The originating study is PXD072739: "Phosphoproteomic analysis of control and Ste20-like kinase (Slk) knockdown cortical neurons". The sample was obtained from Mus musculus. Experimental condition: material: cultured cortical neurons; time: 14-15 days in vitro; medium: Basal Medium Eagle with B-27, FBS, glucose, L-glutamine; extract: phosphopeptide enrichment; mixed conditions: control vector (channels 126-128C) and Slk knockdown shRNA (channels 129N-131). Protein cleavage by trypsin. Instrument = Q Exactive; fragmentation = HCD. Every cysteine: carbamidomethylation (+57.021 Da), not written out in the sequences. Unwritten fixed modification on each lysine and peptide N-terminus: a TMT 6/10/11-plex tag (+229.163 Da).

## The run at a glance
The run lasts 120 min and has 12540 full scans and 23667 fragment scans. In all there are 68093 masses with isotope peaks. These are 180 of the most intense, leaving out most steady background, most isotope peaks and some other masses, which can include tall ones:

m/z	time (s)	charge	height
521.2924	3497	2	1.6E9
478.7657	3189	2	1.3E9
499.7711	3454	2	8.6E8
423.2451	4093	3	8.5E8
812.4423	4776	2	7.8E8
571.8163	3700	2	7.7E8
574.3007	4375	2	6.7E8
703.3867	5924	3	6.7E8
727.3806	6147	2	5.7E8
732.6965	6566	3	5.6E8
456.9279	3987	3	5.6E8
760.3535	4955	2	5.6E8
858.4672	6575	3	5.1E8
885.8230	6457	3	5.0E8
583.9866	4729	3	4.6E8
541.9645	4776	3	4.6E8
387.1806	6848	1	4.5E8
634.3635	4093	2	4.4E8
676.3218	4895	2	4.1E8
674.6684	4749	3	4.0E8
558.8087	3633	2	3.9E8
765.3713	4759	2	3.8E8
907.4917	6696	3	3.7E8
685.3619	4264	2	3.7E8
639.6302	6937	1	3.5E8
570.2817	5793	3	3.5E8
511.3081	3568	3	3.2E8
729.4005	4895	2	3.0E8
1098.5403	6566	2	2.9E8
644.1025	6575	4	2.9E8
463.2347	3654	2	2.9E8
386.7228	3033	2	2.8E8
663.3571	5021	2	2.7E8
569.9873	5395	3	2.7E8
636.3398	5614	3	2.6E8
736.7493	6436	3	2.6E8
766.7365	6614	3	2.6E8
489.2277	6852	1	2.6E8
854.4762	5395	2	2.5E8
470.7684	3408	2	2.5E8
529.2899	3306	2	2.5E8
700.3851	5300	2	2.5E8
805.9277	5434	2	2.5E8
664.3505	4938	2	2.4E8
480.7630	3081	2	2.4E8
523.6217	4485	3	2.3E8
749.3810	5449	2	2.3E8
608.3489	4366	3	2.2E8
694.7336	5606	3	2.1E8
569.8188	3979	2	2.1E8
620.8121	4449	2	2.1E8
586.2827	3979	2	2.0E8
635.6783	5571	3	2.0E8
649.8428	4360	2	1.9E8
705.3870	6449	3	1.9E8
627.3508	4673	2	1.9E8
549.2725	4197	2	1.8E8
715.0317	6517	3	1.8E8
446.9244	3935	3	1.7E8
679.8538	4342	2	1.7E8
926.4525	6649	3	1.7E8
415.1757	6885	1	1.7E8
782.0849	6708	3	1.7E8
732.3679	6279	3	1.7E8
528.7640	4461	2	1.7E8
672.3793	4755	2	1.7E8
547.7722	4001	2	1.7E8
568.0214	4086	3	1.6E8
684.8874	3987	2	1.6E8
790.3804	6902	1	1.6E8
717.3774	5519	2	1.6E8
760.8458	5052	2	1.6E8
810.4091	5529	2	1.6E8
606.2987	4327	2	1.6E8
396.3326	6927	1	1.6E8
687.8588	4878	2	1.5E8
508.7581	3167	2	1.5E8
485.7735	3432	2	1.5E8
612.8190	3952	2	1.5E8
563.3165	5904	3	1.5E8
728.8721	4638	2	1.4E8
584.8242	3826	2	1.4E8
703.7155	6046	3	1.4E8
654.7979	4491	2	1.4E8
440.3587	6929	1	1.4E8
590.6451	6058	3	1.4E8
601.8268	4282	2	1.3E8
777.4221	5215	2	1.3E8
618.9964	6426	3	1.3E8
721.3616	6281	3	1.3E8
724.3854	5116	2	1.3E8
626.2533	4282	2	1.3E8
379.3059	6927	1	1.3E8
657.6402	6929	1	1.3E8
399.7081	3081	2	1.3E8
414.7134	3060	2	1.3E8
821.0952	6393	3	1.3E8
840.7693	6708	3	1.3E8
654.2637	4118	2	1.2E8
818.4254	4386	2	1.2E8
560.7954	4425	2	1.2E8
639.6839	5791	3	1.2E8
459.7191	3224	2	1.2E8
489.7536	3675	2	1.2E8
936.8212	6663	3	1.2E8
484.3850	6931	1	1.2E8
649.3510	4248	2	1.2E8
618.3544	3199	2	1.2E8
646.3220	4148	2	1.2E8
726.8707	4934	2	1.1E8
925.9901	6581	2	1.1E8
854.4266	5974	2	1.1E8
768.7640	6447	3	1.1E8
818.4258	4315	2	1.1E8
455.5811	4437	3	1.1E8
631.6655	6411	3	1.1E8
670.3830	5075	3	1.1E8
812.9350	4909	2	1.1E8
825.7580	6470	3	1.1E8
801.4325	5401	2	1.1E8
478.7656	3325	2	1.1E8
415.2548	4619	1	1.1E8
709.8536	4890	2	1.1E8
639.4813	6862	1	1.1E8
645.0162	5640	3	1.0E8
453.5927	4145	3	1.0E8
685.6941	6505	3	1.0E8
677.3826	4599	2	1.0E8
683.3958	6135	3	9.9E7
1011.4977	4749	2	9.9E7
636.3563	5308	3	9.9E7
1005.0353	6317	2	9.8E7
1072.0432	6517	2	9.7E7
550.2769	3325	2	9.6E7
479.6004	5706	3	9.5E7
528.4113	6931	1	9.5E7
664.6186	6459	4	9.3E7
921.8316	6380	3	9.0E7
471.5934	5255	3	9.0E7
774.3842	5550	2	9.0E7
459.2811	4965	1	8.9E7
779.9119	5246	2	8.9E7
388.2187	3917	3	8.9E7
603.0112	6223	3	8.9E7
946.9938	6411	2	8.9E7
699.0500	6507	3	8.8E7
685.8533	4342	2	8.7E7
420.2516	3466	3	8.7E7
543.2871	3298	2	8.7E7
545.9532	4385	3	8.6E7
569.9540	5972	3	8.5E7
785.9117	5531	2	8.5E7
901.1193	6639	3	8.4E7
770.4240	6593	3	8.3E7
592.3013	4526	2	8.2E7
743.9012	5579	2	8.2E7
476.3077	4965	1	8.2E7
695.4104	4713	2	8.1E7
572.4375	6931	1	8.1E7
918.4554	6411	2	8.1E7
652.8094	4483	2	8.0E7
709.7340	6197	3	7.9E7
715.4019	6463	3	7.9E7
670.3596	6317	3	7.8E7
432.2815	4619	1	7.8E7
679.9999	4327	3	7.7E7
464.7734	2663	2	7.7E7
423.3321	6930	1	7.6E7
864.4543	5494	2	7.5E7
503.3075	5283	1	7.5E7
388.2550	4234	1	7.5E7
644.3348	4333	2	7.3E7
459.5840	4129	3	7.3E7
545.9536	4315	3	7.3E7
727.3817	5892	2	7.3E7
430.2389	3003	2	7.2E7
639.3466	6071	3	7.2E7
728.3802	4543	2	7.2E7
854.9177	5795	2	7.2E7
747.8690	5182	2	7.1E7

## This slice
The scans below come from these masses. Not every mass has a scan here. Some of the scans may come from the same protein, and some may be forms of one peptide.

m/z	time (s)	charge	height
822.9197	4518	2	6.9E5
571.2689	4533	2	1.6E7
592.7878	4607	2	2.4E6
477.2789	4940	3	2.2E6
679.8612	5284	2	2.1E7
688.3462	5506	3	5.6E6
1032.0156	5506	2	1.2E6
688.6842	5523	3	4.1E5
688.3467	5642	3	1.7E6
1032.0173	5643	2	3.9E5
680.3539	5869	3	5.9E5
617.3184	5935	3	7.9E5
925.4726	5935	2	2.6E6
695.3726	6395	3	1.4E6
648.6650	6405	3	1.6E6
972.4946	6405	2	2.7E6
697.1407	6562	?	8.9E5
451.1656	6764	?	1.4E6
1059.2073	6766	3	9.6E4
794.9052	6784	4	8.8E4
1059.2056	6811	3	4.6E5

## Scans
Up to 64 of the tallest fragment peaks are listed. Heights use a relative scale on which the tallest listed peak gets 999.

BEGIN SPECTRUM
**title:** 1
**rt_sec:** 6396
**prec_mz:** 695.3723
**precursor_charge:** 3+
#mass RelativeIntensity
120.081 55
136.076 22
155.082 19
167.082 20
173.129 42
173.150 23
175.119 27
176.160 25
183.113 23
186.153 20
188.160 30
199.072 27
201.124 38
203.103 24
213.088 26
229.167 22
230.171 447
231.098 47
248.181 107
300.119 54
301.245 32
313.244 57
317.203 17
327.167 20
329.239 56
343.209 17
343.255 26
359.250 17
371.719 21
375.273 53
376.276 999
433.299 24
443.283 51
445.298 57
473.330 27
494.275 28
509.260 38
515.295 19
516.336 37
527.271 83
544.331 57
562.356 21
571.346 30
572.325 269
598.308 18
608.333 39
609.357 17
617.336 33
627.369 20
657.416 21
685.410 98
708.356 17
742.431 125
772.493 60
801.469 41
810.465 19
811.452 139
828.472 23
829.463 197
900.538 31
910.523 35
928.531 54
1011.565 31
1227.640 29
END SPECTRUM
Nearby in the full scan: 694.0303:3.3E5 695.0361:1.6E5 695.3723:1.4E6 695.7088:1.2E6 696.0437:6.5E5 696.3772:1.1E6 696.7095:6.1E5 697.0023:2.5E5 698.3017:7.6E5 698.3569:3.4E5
Candidates: unassigned

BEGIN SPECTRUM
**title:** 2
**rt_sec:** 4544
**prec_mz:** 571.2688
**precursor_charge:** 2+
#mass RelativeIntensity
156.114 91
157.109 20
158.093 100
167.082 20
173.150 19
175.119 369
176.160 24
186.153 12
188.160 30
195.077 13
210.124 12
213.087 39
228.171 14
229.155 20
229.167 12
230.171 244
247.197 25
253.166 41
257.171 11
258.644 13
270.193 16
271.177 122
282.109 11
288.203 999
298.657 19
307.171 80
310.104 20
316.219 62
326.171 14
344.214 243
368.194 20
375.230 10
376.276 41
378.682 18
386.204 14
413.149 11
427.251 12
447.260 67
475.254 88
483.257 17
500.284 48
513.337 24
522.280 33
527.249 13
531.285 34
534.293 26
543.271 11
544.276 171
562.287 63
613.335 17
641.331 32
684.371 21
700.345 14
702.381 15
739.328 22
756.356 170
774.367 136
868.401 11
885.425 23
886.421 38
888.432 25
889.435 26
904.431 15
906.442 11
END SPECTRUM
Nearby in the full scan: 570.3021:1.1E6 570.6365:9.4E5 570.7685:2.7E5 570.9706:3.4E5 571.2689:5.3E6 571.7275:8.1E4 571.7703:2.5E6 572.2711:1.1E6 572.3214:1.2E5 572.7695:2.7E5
Candidates:
#1 NMS(+79.97)PDLR (99%)
Source protein: Gamma-adducin (Add3, Q9QYB5)
Assignments: 157.109 y1-H2O, 158.093 y1-NH3, 175.119 y1, 213.087 PD internal, 230.171 cleaved tag, 270.193 y2-H2O, 271.177 y2-NH3, 288.203 y2, 316.219 a1, 326.171 PDL internal, 344.214 b1, 386.204 y3-NH3, 447.260 a2, 475.254 b2, 483.257 y4-NH3, 500.284 y4, 522.280 precursor-H3PO4++, 544.276 b3-H3PO4, 641.331 b4-H3PO4, 700.345 y6-H3PO4, 756.356 b5-H3PO4

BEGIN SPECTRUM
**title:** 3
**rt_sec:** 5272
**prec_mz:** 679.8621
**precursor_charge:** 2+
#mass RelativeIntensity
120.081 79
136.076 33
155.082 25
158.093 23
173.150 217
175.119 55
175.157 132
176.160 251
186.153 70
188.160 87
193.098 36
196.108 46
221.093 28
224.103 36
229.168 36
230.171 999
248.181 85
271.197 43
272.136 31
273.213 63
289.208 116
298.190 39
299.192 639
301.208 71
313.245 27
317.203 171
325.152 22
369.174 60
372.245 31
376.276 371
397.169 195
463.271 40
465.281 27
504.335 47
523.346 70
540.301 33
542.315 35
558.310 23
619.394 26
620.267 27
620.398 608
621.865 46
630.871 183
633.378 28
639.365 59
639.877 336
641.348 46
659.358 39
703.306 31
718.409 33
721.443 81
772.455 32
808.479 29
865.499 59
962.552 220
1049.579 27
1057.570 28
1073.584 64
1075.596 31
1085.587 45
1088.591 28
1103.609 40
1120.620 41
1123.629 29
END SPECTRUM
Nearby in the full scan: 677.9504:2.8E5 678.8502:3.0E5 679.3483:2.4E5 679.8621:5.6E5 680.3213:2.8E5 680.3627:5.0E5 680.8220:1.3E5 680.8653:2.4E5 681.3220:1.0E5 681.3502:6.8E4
Candidates:
#1 S(+79.97)PGSTPFK (99%)
Source protein: LIM and calponin homology domains-containing protein 1 (Limch1, Q3UH68)
Assignments: 120.081 immonium F, 230.171 cleaved tag, 369.174 a1, 376.276 y1, 397.169 b1, 523.346 y2, 540.301 b4-H3PO4, 620.267 b4-H2O, 620.398 y3, 630.871 precursor-H3PO4++, 641.348 b5-H3PO4, 721.443 y4, 808.479 y5, 865.499 y6, 962.552 y7

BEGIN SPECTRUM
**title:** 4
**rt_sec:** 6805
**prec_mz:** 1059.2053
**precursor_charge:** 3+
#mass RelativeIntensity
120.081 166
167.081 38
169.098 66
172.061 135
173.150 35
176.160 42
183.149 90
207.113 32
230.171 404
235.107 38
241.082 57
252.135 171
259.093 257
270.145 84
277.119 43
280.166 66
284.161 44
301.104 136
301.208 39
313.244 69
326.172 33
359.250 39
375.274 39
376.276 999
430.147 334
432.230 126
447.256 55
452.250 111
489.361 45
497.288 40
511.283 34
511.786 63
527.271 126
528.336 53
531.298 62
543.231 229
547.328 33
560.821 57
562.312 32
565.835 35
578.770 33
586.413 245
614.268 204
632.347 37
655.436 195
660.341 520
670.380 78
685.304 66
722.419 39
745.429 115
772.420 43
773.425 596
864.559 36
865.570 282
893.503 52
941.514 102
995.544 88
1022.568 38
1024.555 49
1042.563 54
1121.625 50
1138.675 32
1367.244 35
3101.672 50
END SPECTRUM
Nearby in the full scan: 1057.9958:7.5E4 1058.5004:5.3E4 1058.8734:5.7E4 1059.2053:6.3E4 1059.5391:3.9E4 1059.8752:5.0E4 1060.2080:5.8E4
Candidates:
#1 SDVEIPATVTAFSFEDDSAPLS(+79.97)PLK via the M+1 peak (99%)
Source protein: Gamma-adducin (Add3, Q9QYB5)
Assignments: 120.081 immonium F, 169.098 PA internal, 207.113 FS-CO internal, 230.171 cleaved tag, 235.107 FS internal, 252.135 PAT-H2O internal, 270.145 PAT internal, 277.119 FE internal, 359.250 y1-NH3, 376.276 y1, 432.230 b2, 489.361 y2, 531.298 b3, 586.413 y3, 632.347 a4, 655.436 y4-H3PO4, 660.341 b4, 745.429 a5, 773.425 b5, 865.570 y6-H3PO4, 941.514 b7, 1024.555 b8-H2O, 1042.563 b8, 1121.625 y8, 1138.675 y9-H3PO4

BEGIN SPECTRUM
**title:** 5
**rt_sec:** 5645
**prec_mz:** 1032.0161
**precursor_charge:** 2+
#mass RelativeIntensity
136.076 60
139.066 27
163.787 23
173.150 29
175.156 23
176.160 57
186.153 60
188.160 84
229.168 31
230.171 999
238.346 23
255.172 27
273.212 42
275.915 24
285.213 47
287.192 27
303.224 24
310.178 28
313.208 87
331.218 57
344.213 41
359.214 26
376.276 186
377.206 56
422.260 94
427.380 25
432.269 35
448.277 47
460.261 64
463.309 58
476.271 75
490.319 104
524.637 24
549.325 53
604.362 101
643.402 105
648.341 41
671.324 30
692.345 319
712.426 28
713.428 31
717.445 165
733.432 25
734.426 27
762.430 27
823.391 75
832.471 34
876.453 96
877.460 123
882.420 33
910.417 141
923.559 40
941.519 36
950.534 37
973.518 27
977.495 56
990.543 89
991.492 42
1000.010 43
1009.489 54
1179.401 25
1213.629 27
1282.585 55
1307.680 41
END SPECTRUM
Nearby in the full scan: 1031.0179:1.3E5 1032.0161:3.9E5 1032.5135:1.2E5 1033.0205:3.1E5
Candidates:
#1 M(+15.99)YTDMSVSADLNNK (99%)
Source protein: Cullin-2 (Cul2, Q9D4H8)
Assignments: 136.076 immonium Y, 230.171 cleaved tag, 376.276 y1, 377.206 b1, 476.271 b2-CH4SO, 490.319 y2, 604.362 y3, 692.345 b4-CH4SO, 717.445 y4, 823.391 b5-CH4SO, 832.471 y5, 910.417 b6-CH4SO, 973.518 y7-NH3, 990.543 y7, 1000.010 precursor-CH4SO++, 1009.489 b7-CH4SO, 1282.585 b10-CH4SO, 1307.680 y10

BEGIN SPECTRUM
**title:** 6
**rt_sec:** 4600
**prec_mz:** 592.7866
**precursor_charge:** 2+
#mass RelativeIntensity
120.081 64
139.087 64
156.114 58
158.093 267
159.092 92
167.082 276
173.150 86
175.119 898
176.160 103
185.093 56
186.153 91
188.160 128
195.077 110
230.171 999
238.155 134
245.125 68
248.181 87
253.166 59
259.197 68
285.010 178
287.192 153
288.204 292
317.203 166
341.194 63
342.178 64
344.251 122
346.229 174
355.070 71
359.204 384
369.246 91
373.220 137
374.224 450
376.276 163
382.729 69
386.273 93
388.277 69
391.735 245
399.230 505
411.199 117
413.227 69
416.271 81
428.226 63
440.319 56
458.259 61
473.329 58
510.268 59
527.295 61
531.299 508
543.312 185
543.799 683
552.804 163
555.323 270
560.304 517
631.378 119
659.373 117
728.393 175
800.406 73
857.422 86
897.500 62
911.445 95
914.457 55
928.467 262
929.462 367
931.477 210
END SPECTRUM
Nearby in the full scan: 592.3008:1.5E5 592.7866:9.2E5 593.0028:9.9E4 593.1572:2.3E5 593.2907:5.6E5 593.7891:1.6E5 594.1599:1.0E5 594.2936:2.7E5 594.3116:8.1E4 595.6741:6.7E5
Candidates:
#1 GSWVS(+79.97)PSR (99%)
Source protein: Transmembrane protein 121B (Tmem121b, Q99MX7)
Assignments: 158.093 y1-NH3, 159.092 immonium W, 175.119 y1, 230.171 cleaved tag, 245.125 y2-NH3, 259.197 a1, 287.192 b1, 341.194 y3-H2O, 342.178 y3-NH3, 346.229 a2, 359.204 y3, 374.224 b2, 428.226 y4-H3PO4, 527.295 y5-H3PO4, 543.799 precursor-H3PO4++, 560.304 b3, 631.378 a4, 659.373 b4, 728.393 b5-H3PO4, 800.406 y7-H3PO4

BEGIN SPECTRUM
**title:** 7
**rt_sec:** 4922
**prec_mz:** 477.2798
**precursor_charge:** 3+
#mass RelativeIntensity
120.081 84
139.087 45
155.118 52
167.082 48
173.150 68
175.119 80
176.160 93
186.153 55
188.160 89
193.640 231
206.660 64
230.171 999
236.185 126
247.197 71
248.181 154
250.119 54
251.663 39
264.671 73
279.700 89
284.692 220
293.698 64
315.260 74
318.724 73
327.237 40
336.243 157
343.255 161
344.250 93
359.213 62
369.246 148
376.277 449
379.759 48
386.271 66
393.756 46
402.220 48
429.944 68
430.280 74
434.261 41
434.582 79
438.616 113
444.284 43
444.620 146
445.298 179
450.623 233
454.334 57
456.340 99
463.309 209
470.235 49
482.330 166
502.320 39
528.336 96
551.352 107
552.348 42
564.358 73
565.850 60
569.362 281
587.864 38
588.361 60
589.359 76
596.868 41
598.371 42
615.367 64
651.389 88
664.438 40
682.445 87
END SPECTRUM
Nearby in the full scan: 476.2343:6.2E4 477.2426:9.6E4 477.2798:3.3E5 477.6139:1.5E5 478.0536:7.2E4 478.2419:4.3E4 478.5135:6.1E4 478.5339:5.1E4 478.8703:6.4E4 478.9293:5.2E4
Candidates:
#1 RLS(+79.97)LSTSK (80%)
#2 RLSLS(+79.97)TSK (10%)
Source protein: Delta-1-pyrroline-5-carboxylate synthase (Aldh18a1, Q9Z110)
Assignments, assuming the first: 193.640 b1++, 230.171 cleaved tag, 284.692 b3-H3PO4++, 376.277 y1, 386.271 b1, 444.620 precursor-H3PO4+++, 445.298 y2-H2O, 463.309 y2, 482.330 b2-NH3, 564.358 y3, 651.389 y4

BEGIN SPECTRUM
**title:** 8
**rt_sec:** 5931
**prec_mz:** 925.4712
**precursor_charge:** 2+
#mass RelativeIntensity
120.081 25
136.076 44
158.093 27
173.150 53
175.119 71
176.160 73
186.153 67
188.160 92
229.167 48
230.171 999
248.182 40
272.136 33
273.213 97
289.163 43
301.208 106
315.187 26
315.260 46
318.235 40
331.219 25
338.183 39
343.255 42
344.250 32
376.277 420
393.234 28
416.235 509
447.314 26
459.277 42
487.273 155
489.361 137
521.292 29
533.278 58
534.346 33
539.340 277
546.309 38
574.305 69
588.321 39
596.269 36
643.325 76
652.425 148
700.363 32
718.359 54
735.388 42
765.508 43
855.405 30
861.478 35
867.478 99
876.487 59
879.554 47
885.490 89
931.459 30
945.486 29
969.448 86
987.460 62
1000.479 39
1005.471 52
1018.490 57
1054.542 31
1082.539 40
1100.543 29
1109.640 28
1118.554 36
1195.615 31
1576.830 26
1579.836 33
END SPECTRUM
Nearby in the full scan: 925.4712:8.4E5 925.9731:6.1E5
Candidates:
#1 ADASS(+79.97)TENILYK (95%)
Source protein: Protein Shroom2 (Shroom2, A2ALU4)
Assignments: 136.076 immonium Y, 230.171 cleaved tag, 273.213 a1, 301.208 b1, 376.277 y1, 416.235 b2, 459.277 a3, 487.273 b3, 539.340 y2, 546.309 a4, 574.305 b4, 643.325 b5-H3PO4, 652.425 y3, 765.508 y4, 876.487 precursor-H3PO4++, 879.554 y5, 987.460 b8-H3PO4, 1100.543 b9-H3PO4, 1109.640 y7

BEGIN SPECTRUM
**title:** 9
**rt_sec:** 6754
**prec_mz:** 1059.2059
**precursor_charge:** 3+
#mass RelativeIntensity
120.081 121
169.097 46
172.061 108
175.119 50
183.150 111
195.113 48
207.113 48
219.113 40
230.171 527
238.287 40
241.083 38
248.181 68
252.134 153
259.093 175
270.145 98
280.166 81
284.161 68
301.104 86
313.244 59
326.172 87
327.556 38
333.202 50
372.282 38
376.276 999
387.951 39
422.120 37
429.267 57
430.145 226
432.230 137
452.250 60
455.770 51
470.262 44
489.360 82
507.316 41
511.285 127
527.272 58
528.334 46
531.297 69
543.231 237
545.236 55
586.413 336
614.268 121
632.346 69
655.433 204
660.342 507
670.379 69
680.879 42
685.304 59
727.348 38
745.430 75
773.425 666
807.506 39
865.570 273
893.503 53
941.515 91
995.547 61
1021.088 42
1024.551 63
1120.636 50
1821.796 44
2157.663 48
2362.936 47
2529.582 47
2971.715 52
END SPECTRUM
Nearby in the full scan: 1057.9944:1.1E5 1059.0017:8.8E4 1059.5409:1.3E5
Candidates:
#1 SDVEIPATVTAFSFEDDSAPLS(+79.97)PLK via the M+1 peak (90%)
Source protein: Gamma-adducin (Add3, Q9QYB5)
Assignments: 120.081 immonium F, 169.097 PA internal, 219.113 AF internal, 230.171 cleaved tag, 252.134 PAT-H2O internal, 270.145 PAT internal, 376.276 y1, 432.230 b2, 470.262 PATVT internal, 489.360 y2, 531.297 b3, 586.413 y3, 632.346 a4, 655.433 y4-H3PO4, 660.342 b4, 745.430 a5, 773.425 b5, 865.570 y6-H3PO4, 941.515 b7, 1024.551 b8-H2O

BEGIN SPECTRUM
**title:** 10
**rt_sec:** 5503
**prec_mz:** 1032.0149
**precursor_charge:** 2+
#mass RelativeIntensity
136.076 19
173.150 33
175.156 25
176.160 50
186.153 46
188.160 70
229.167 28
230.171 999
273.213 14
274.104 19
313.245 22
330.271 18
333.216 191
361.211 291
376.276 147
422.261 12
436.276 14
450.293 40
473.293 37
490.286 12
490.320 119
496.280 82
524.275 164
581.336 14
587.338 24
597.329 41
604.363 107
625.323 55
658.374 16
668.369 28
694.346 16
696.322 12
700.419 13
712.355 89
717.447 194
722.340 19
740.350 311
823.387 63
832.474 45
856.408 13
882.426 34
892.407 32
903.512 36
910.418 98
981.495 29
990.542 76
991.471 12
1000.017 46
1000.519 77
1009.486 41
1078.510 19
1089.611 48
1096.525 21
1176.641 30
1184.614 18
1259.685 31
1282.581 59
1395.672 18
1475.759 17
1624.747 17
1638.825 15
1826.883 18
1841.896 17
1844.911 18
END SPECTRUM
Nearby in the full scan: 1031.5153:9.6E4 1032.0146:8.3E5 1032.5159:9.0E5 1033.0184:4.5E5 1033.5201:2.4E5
The same precursor as scan 5, but 2 min earlier. A modification may sit on another residue here, which would move the fragments between the two sites. Shared peaks include scan 5's y1, y2, y3, y4, y5 and y7.
Candidates:
#1 MYTDM(+15.99)SVSADLNNK (99%)
Source protein: Cullin-2 (Cul2, Q9D4H8)
Assignments: 136.076 immonium Y, 230.171 cleaved tag, 274.104 SAD internal, 333.216 a1, 361.211 b1, 376.276 y1, 473.293 y2-NH3, 490.320 y2, 496.280 a2, 524.275 b2, 587.338 y3-NH3, 597.329 a3, 604.363 y3, 625.323 b3, 700.419 y4-NH3, 712.355 a4, 717.447 y4, 722.340 b4-H2O, 740.350 b4, 823.387 b5-CH4SO, 832.474 y5, 903.512 y6, 910.418 b6-CH4SO, 990.542 y7, 1000.017 precursor-CH4SO++, 1000.519 precursor-CH4SO++ iso1, 1009.486 b7-CH4SO, 1089.611 y8, 1096.525 b8-CH4SO, 1176.641 y9, 1259.685 y10-CH4SO, 1282.581 b10-CH4SO, 1395.672 b11-CH4SO, 1475.759 y12-CH4SO, 1638.825 y13-CH4SO

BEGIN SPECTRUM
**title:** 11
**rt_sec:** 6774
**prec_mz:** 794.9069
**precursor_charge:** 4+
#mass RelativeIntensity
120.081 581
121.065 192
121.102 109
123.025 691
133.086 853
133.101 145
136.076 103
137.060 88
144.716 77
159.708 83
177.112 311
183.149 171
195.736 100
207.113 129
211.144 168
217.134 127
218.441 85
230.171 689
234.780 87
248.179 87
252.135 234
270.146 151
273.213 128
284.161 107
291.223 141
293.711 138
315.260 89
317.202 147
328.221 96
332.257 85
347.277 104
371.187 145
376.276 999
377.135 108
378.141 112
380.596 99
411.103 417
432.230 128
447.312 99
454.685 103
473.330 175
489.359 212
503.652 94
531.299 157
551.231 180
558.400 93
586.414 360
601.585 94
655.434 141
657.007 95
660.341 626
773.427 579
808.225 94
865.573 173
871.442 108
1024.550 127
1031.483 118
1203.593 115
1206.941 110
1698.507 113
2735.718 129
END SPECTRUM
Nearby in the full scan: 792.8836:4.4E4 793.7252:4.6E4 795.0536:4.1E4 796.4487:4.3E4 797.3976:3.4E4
Candidates:
#1 SDVEIPATVTAFSFEDDSAPLS(+79.97)PLK via the M+2 peak (90%)
Source protein: Gamma-adducin (Add3, Q9QYB5)
Assignments: 120.081 immonium F, 230.171 cleaved tag, 252.135 PAT-H2O internal, 270.146 PAT internal, 293.711 y3++, 317.202 b1, 328.221 y4-H3PO4++, 376.276 y1, 378.141 PLS(+79.97) internal, 432.230 b2, 489.359 y2, 531.299 b3, 586.414 y3, 655.434 y4-H3PO4, 660.341 b4, 773.427 b5, 865.573 y6-H3PO4, 1024.550 b8-H2O

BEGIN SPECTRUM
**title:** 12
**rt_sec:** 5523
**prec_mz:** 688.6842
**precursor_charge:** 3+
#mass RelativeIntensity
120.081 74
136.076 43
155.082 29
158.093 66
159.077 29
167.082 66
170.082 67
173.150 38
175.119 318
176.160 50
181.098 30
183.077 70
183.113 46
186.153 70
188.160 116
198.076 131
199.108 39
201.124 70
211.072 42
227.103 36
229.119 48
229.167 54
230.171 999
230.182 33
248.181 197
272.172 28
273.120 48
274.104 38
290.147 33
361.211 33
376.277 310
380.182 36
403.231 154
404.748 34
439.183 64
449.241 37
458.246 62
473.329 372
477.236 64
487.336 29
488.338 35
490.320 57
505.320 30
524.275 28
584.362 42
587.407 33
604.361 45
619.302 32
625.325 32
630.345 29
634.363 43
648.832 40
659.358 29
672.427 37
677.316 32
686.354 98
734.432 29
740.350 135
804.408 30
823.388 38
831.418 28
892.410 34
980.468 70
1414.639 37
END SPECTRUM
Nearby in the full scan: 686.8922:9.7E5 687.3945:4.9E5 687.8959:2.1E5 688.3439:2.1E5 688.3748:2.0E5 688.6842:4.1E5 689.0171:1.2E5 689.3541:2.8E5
Candidates:
#1 MYTDM(+15.99)SVSADLNNK via the M+1 peak (70%)
Source protein: Cullin-2 (Cul2, Q9D4H8), if the peptide is right
Assignments: 136.076 immonium Y, 230.171 cleaved tag, 361.211 b1, 376.277 y1, 490.320 y2, 524.275 b2, 604.361 y3, 625.325 b3, 740.350 b4, 823.388 b5-CH4SO

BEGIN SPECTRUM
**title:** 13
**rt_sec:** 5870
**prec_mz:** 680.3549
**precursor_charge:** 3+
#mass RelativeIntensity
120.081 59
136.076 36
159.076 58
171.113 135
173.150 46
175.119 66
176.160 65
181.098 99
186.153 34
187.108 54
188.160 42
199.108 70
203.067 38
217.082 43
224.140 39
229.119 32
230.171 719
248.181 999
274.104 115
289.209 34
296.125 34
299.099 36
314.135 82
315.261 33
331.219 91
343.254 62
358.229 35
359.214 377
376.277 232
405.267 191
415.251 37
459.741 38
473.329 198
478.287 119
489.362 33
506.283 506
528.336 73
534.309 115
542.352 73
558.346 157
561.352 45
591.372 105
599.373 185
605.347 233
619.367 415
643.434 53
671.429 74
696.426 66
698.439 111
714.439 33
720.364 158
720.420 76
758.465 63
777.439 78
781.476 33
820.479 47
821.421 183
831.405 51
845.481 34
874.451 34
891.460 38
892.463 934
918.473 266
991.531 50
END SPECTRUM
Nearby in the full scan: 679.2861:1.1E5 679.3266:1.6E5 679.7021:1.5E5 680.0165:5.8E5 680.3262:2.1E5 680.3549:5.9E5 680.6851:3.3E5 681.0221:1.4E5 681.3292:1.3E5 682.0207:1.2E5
Candidates:
#1 VMTNGWETVDMTLRR via the M+1 peak (45%)
Source protein: Signal-induced proliferation-associated 1-like protein 3 (Sipa1l3, G3X9J0), if the peptide is right
Assignments: 175.119 y1, 230.171 cleaved tag, 331.219 y2, 528.336 y4-NH3, 918.473 b6, 991.531 y8

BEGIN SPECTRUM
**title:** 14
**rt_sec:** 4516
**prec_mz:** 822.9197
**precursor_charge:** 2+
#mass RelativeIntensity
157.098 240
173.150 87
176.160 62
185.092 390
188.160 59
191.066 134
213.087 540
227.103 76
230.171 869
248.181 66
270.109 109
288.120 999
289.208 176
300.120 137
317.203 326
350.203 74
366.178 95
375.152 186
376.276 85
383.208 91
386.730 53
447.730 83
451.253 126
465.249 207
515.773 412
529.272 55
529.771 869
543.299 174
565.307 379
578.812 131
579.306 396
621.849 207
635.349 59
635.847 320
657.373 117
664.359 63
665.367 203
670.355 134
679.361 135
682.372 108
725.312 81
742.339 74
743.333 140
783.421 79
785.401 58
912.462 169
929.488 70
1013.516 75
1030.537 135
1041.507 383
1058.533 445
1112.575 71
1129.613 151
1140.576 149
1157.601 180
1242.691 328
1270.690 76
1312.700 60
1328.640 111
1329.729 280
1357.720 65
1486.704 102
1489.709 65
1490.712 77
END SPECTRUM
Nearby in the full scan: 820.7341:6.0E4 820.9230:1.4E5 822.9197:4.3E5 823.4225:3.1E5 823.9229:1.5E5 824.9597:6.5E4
Candidates:
#1 SPERTEEVLSPDG (99%)
Source protein: Gamma-adducin (Add3, Q9QYB5)
Assignments: 157.098 SP-CO internal, 185.092 SP internal, 191.066 y2, 213.087 PD internal, 227.103 PE internal, 230.171 cleaved tag, 270.109 y3-H2O, 288.120 y3, 289.208 a1, 300.120 SPD internal, 317.203 b1, 375.152 y4, 383.208 PER internal, 465.249 b6++, 529.771 b7++, 543.299 b3, 579.306 b8++, 635.847 b9++, 670.355 b10-H2O++, 679.361 b10++, 682.372 b4-NH3, 742.339 PERTEE internal, 783.421 b5-NH3, 785.401 b12++, 912.462 b6-NH3, 929.488 b6, 1030.537 a7, 1041.507 b7-NH3, 1058.533 b7, 1129.613 a8, 1140.576 b8-NH3, 1157.601 b8, 1242.691 a9, 1270.690 b9, 1328.640 y12, 1329.729 a10, 1357.720 b10

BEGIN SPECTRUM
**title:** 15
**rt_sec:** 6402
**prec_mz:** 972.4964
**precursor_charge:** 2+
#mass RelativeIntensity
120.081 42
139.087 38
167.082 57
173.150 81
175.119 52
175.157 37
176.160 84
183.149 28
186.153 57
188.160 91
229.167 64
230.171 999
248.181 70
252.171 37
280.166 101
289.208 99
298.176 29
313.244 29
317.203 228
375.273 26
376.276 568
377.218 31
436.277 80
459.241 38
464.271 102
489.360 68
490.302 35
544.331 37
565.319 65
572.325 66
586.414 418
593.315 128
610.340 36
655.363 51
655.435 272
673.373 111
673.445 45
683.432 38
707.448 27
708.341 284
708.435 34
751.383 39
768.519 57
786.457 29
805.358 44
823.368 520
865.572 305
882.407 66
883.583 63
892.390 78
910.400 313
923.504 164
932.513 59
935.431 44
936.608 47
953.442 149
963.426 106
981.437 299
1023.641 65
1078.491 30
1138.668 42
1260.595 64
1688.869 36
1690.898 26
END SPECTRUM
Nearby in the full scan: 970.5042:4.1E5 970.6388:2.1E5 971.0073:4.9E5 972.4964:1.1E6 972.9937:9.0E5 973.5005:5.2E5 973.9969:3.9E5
Candidates:
#1 SFEDDSAPLS(+79.97)PLK (99%)
Source protein: Gamma-adducin (Add3, Q9QYB5)
Assignments: 120.081 immonium F, 230.171 cleaved tag, 289.208 a1, 317.203 b1, 376.276 y1, 436.277 a2, 464.271 b2, 489.360 y2, 565.319 a3, 586.414 y3, 593.315 b3, 655.435 y4-H3PO4, 708.341 b4, 768.519 y5-H3PO4, 805.358 b5-H2O, 823.368 b5, 865.572 y6-H3PO4, 882.407 a6, 892.390 b6-H2O, 910.400 b6, 923.504 precursor-H3PO4++, 936.608 y7-H3PO4, 953.442 a7, 963.426 b7-H2O, 981.437 b7, 1023.641 y8-H3PO4, 1078.491 b8, 1138.668 y9-H3PO4, 1260.595 b10-H3PO4

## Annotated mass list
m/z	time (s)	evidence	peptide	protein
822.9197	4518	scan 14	SPERTEEVLSPDG	Add3
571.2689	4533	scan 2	NMS(+79.97)PDLR	Add3
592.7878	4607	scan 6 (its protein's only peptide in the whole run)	GSWVS(+79.97)PSR	Tmem121b (rests on one peptide)
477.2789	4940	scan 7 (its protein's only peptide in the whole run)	RLS(+79.97)LSTSK (site uncertain)	Aldh18a1 (rests on one peptide)
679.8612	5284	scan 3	S(+79.97)PGSTPFK	Limch1
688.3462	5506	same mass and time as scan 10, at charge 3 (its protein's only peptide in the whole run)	MYTDM(+15.99)SVSADLNNK	Cul2 (rests on one peptide)
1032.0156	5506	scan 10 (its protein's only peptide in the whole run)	MYTDM(+15.99)SVSADLNNK	Cul2 (rests on one peptide)
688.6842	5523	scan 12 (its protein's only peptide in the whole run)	MYTDM(+15.99)SVSADLNNK via the M+1 peak (uncertain)	Cul2, if the peptide is right (rests on one peptide)
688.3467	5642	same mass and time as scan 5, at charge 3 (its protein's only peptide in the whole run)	M(+15.99)YTDMSVSADLNNK	Cul2 (rests on one peptide)
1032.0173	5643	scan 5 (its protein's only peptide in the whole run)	M(+15.99)YTDMSVSADLNNK	Cul2 (rests on one peptide)
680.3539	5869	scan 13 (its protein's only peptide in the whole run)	VMTNGWETVDMTLRR via the M+1 peak (only a guess)	Sipa1l3, if the peptide is right (rests on one peptide)
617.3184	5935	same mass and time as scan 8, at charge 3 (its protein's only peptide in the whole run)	ADASS(+79.97)TENILYK	Shroom2 (rests on one peptide)
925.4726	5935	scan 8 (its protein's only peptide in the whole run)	ADASS(+79.97)TENILYK	Shroom2 (rests on one peptide)
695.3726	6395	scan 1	unknown	-
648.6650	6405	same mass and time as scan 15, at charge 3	SFEDDSAPLS(+79.97)PLK	Add3
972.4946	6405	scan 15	SFEDDSAPLS(+79.97)PLK	Add3
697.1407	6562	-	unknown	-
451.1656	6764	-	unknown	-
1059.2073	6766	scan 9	SDVEIPATVTAFSFEDDSAPLS(+79.97)PLK via the M+1 peak	Add3
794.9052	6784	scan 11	SDVEIPATVTAFSFEDDSAPLS(+79.97)PLK via the M+2 peak	Add3
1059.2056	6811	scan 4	SDVEIPATVTAFSFEDDSAPLS(+79.97)PLK via the M+1 peak	Add3

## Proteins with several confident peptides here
- Scans 2, 4, 9, 11, 14 and 15: 4 peptides of Gamma-adducin (Add3, Q9QYB5). These scans cover residues 40-46, 402-426 and 664-676 of its 706 residues.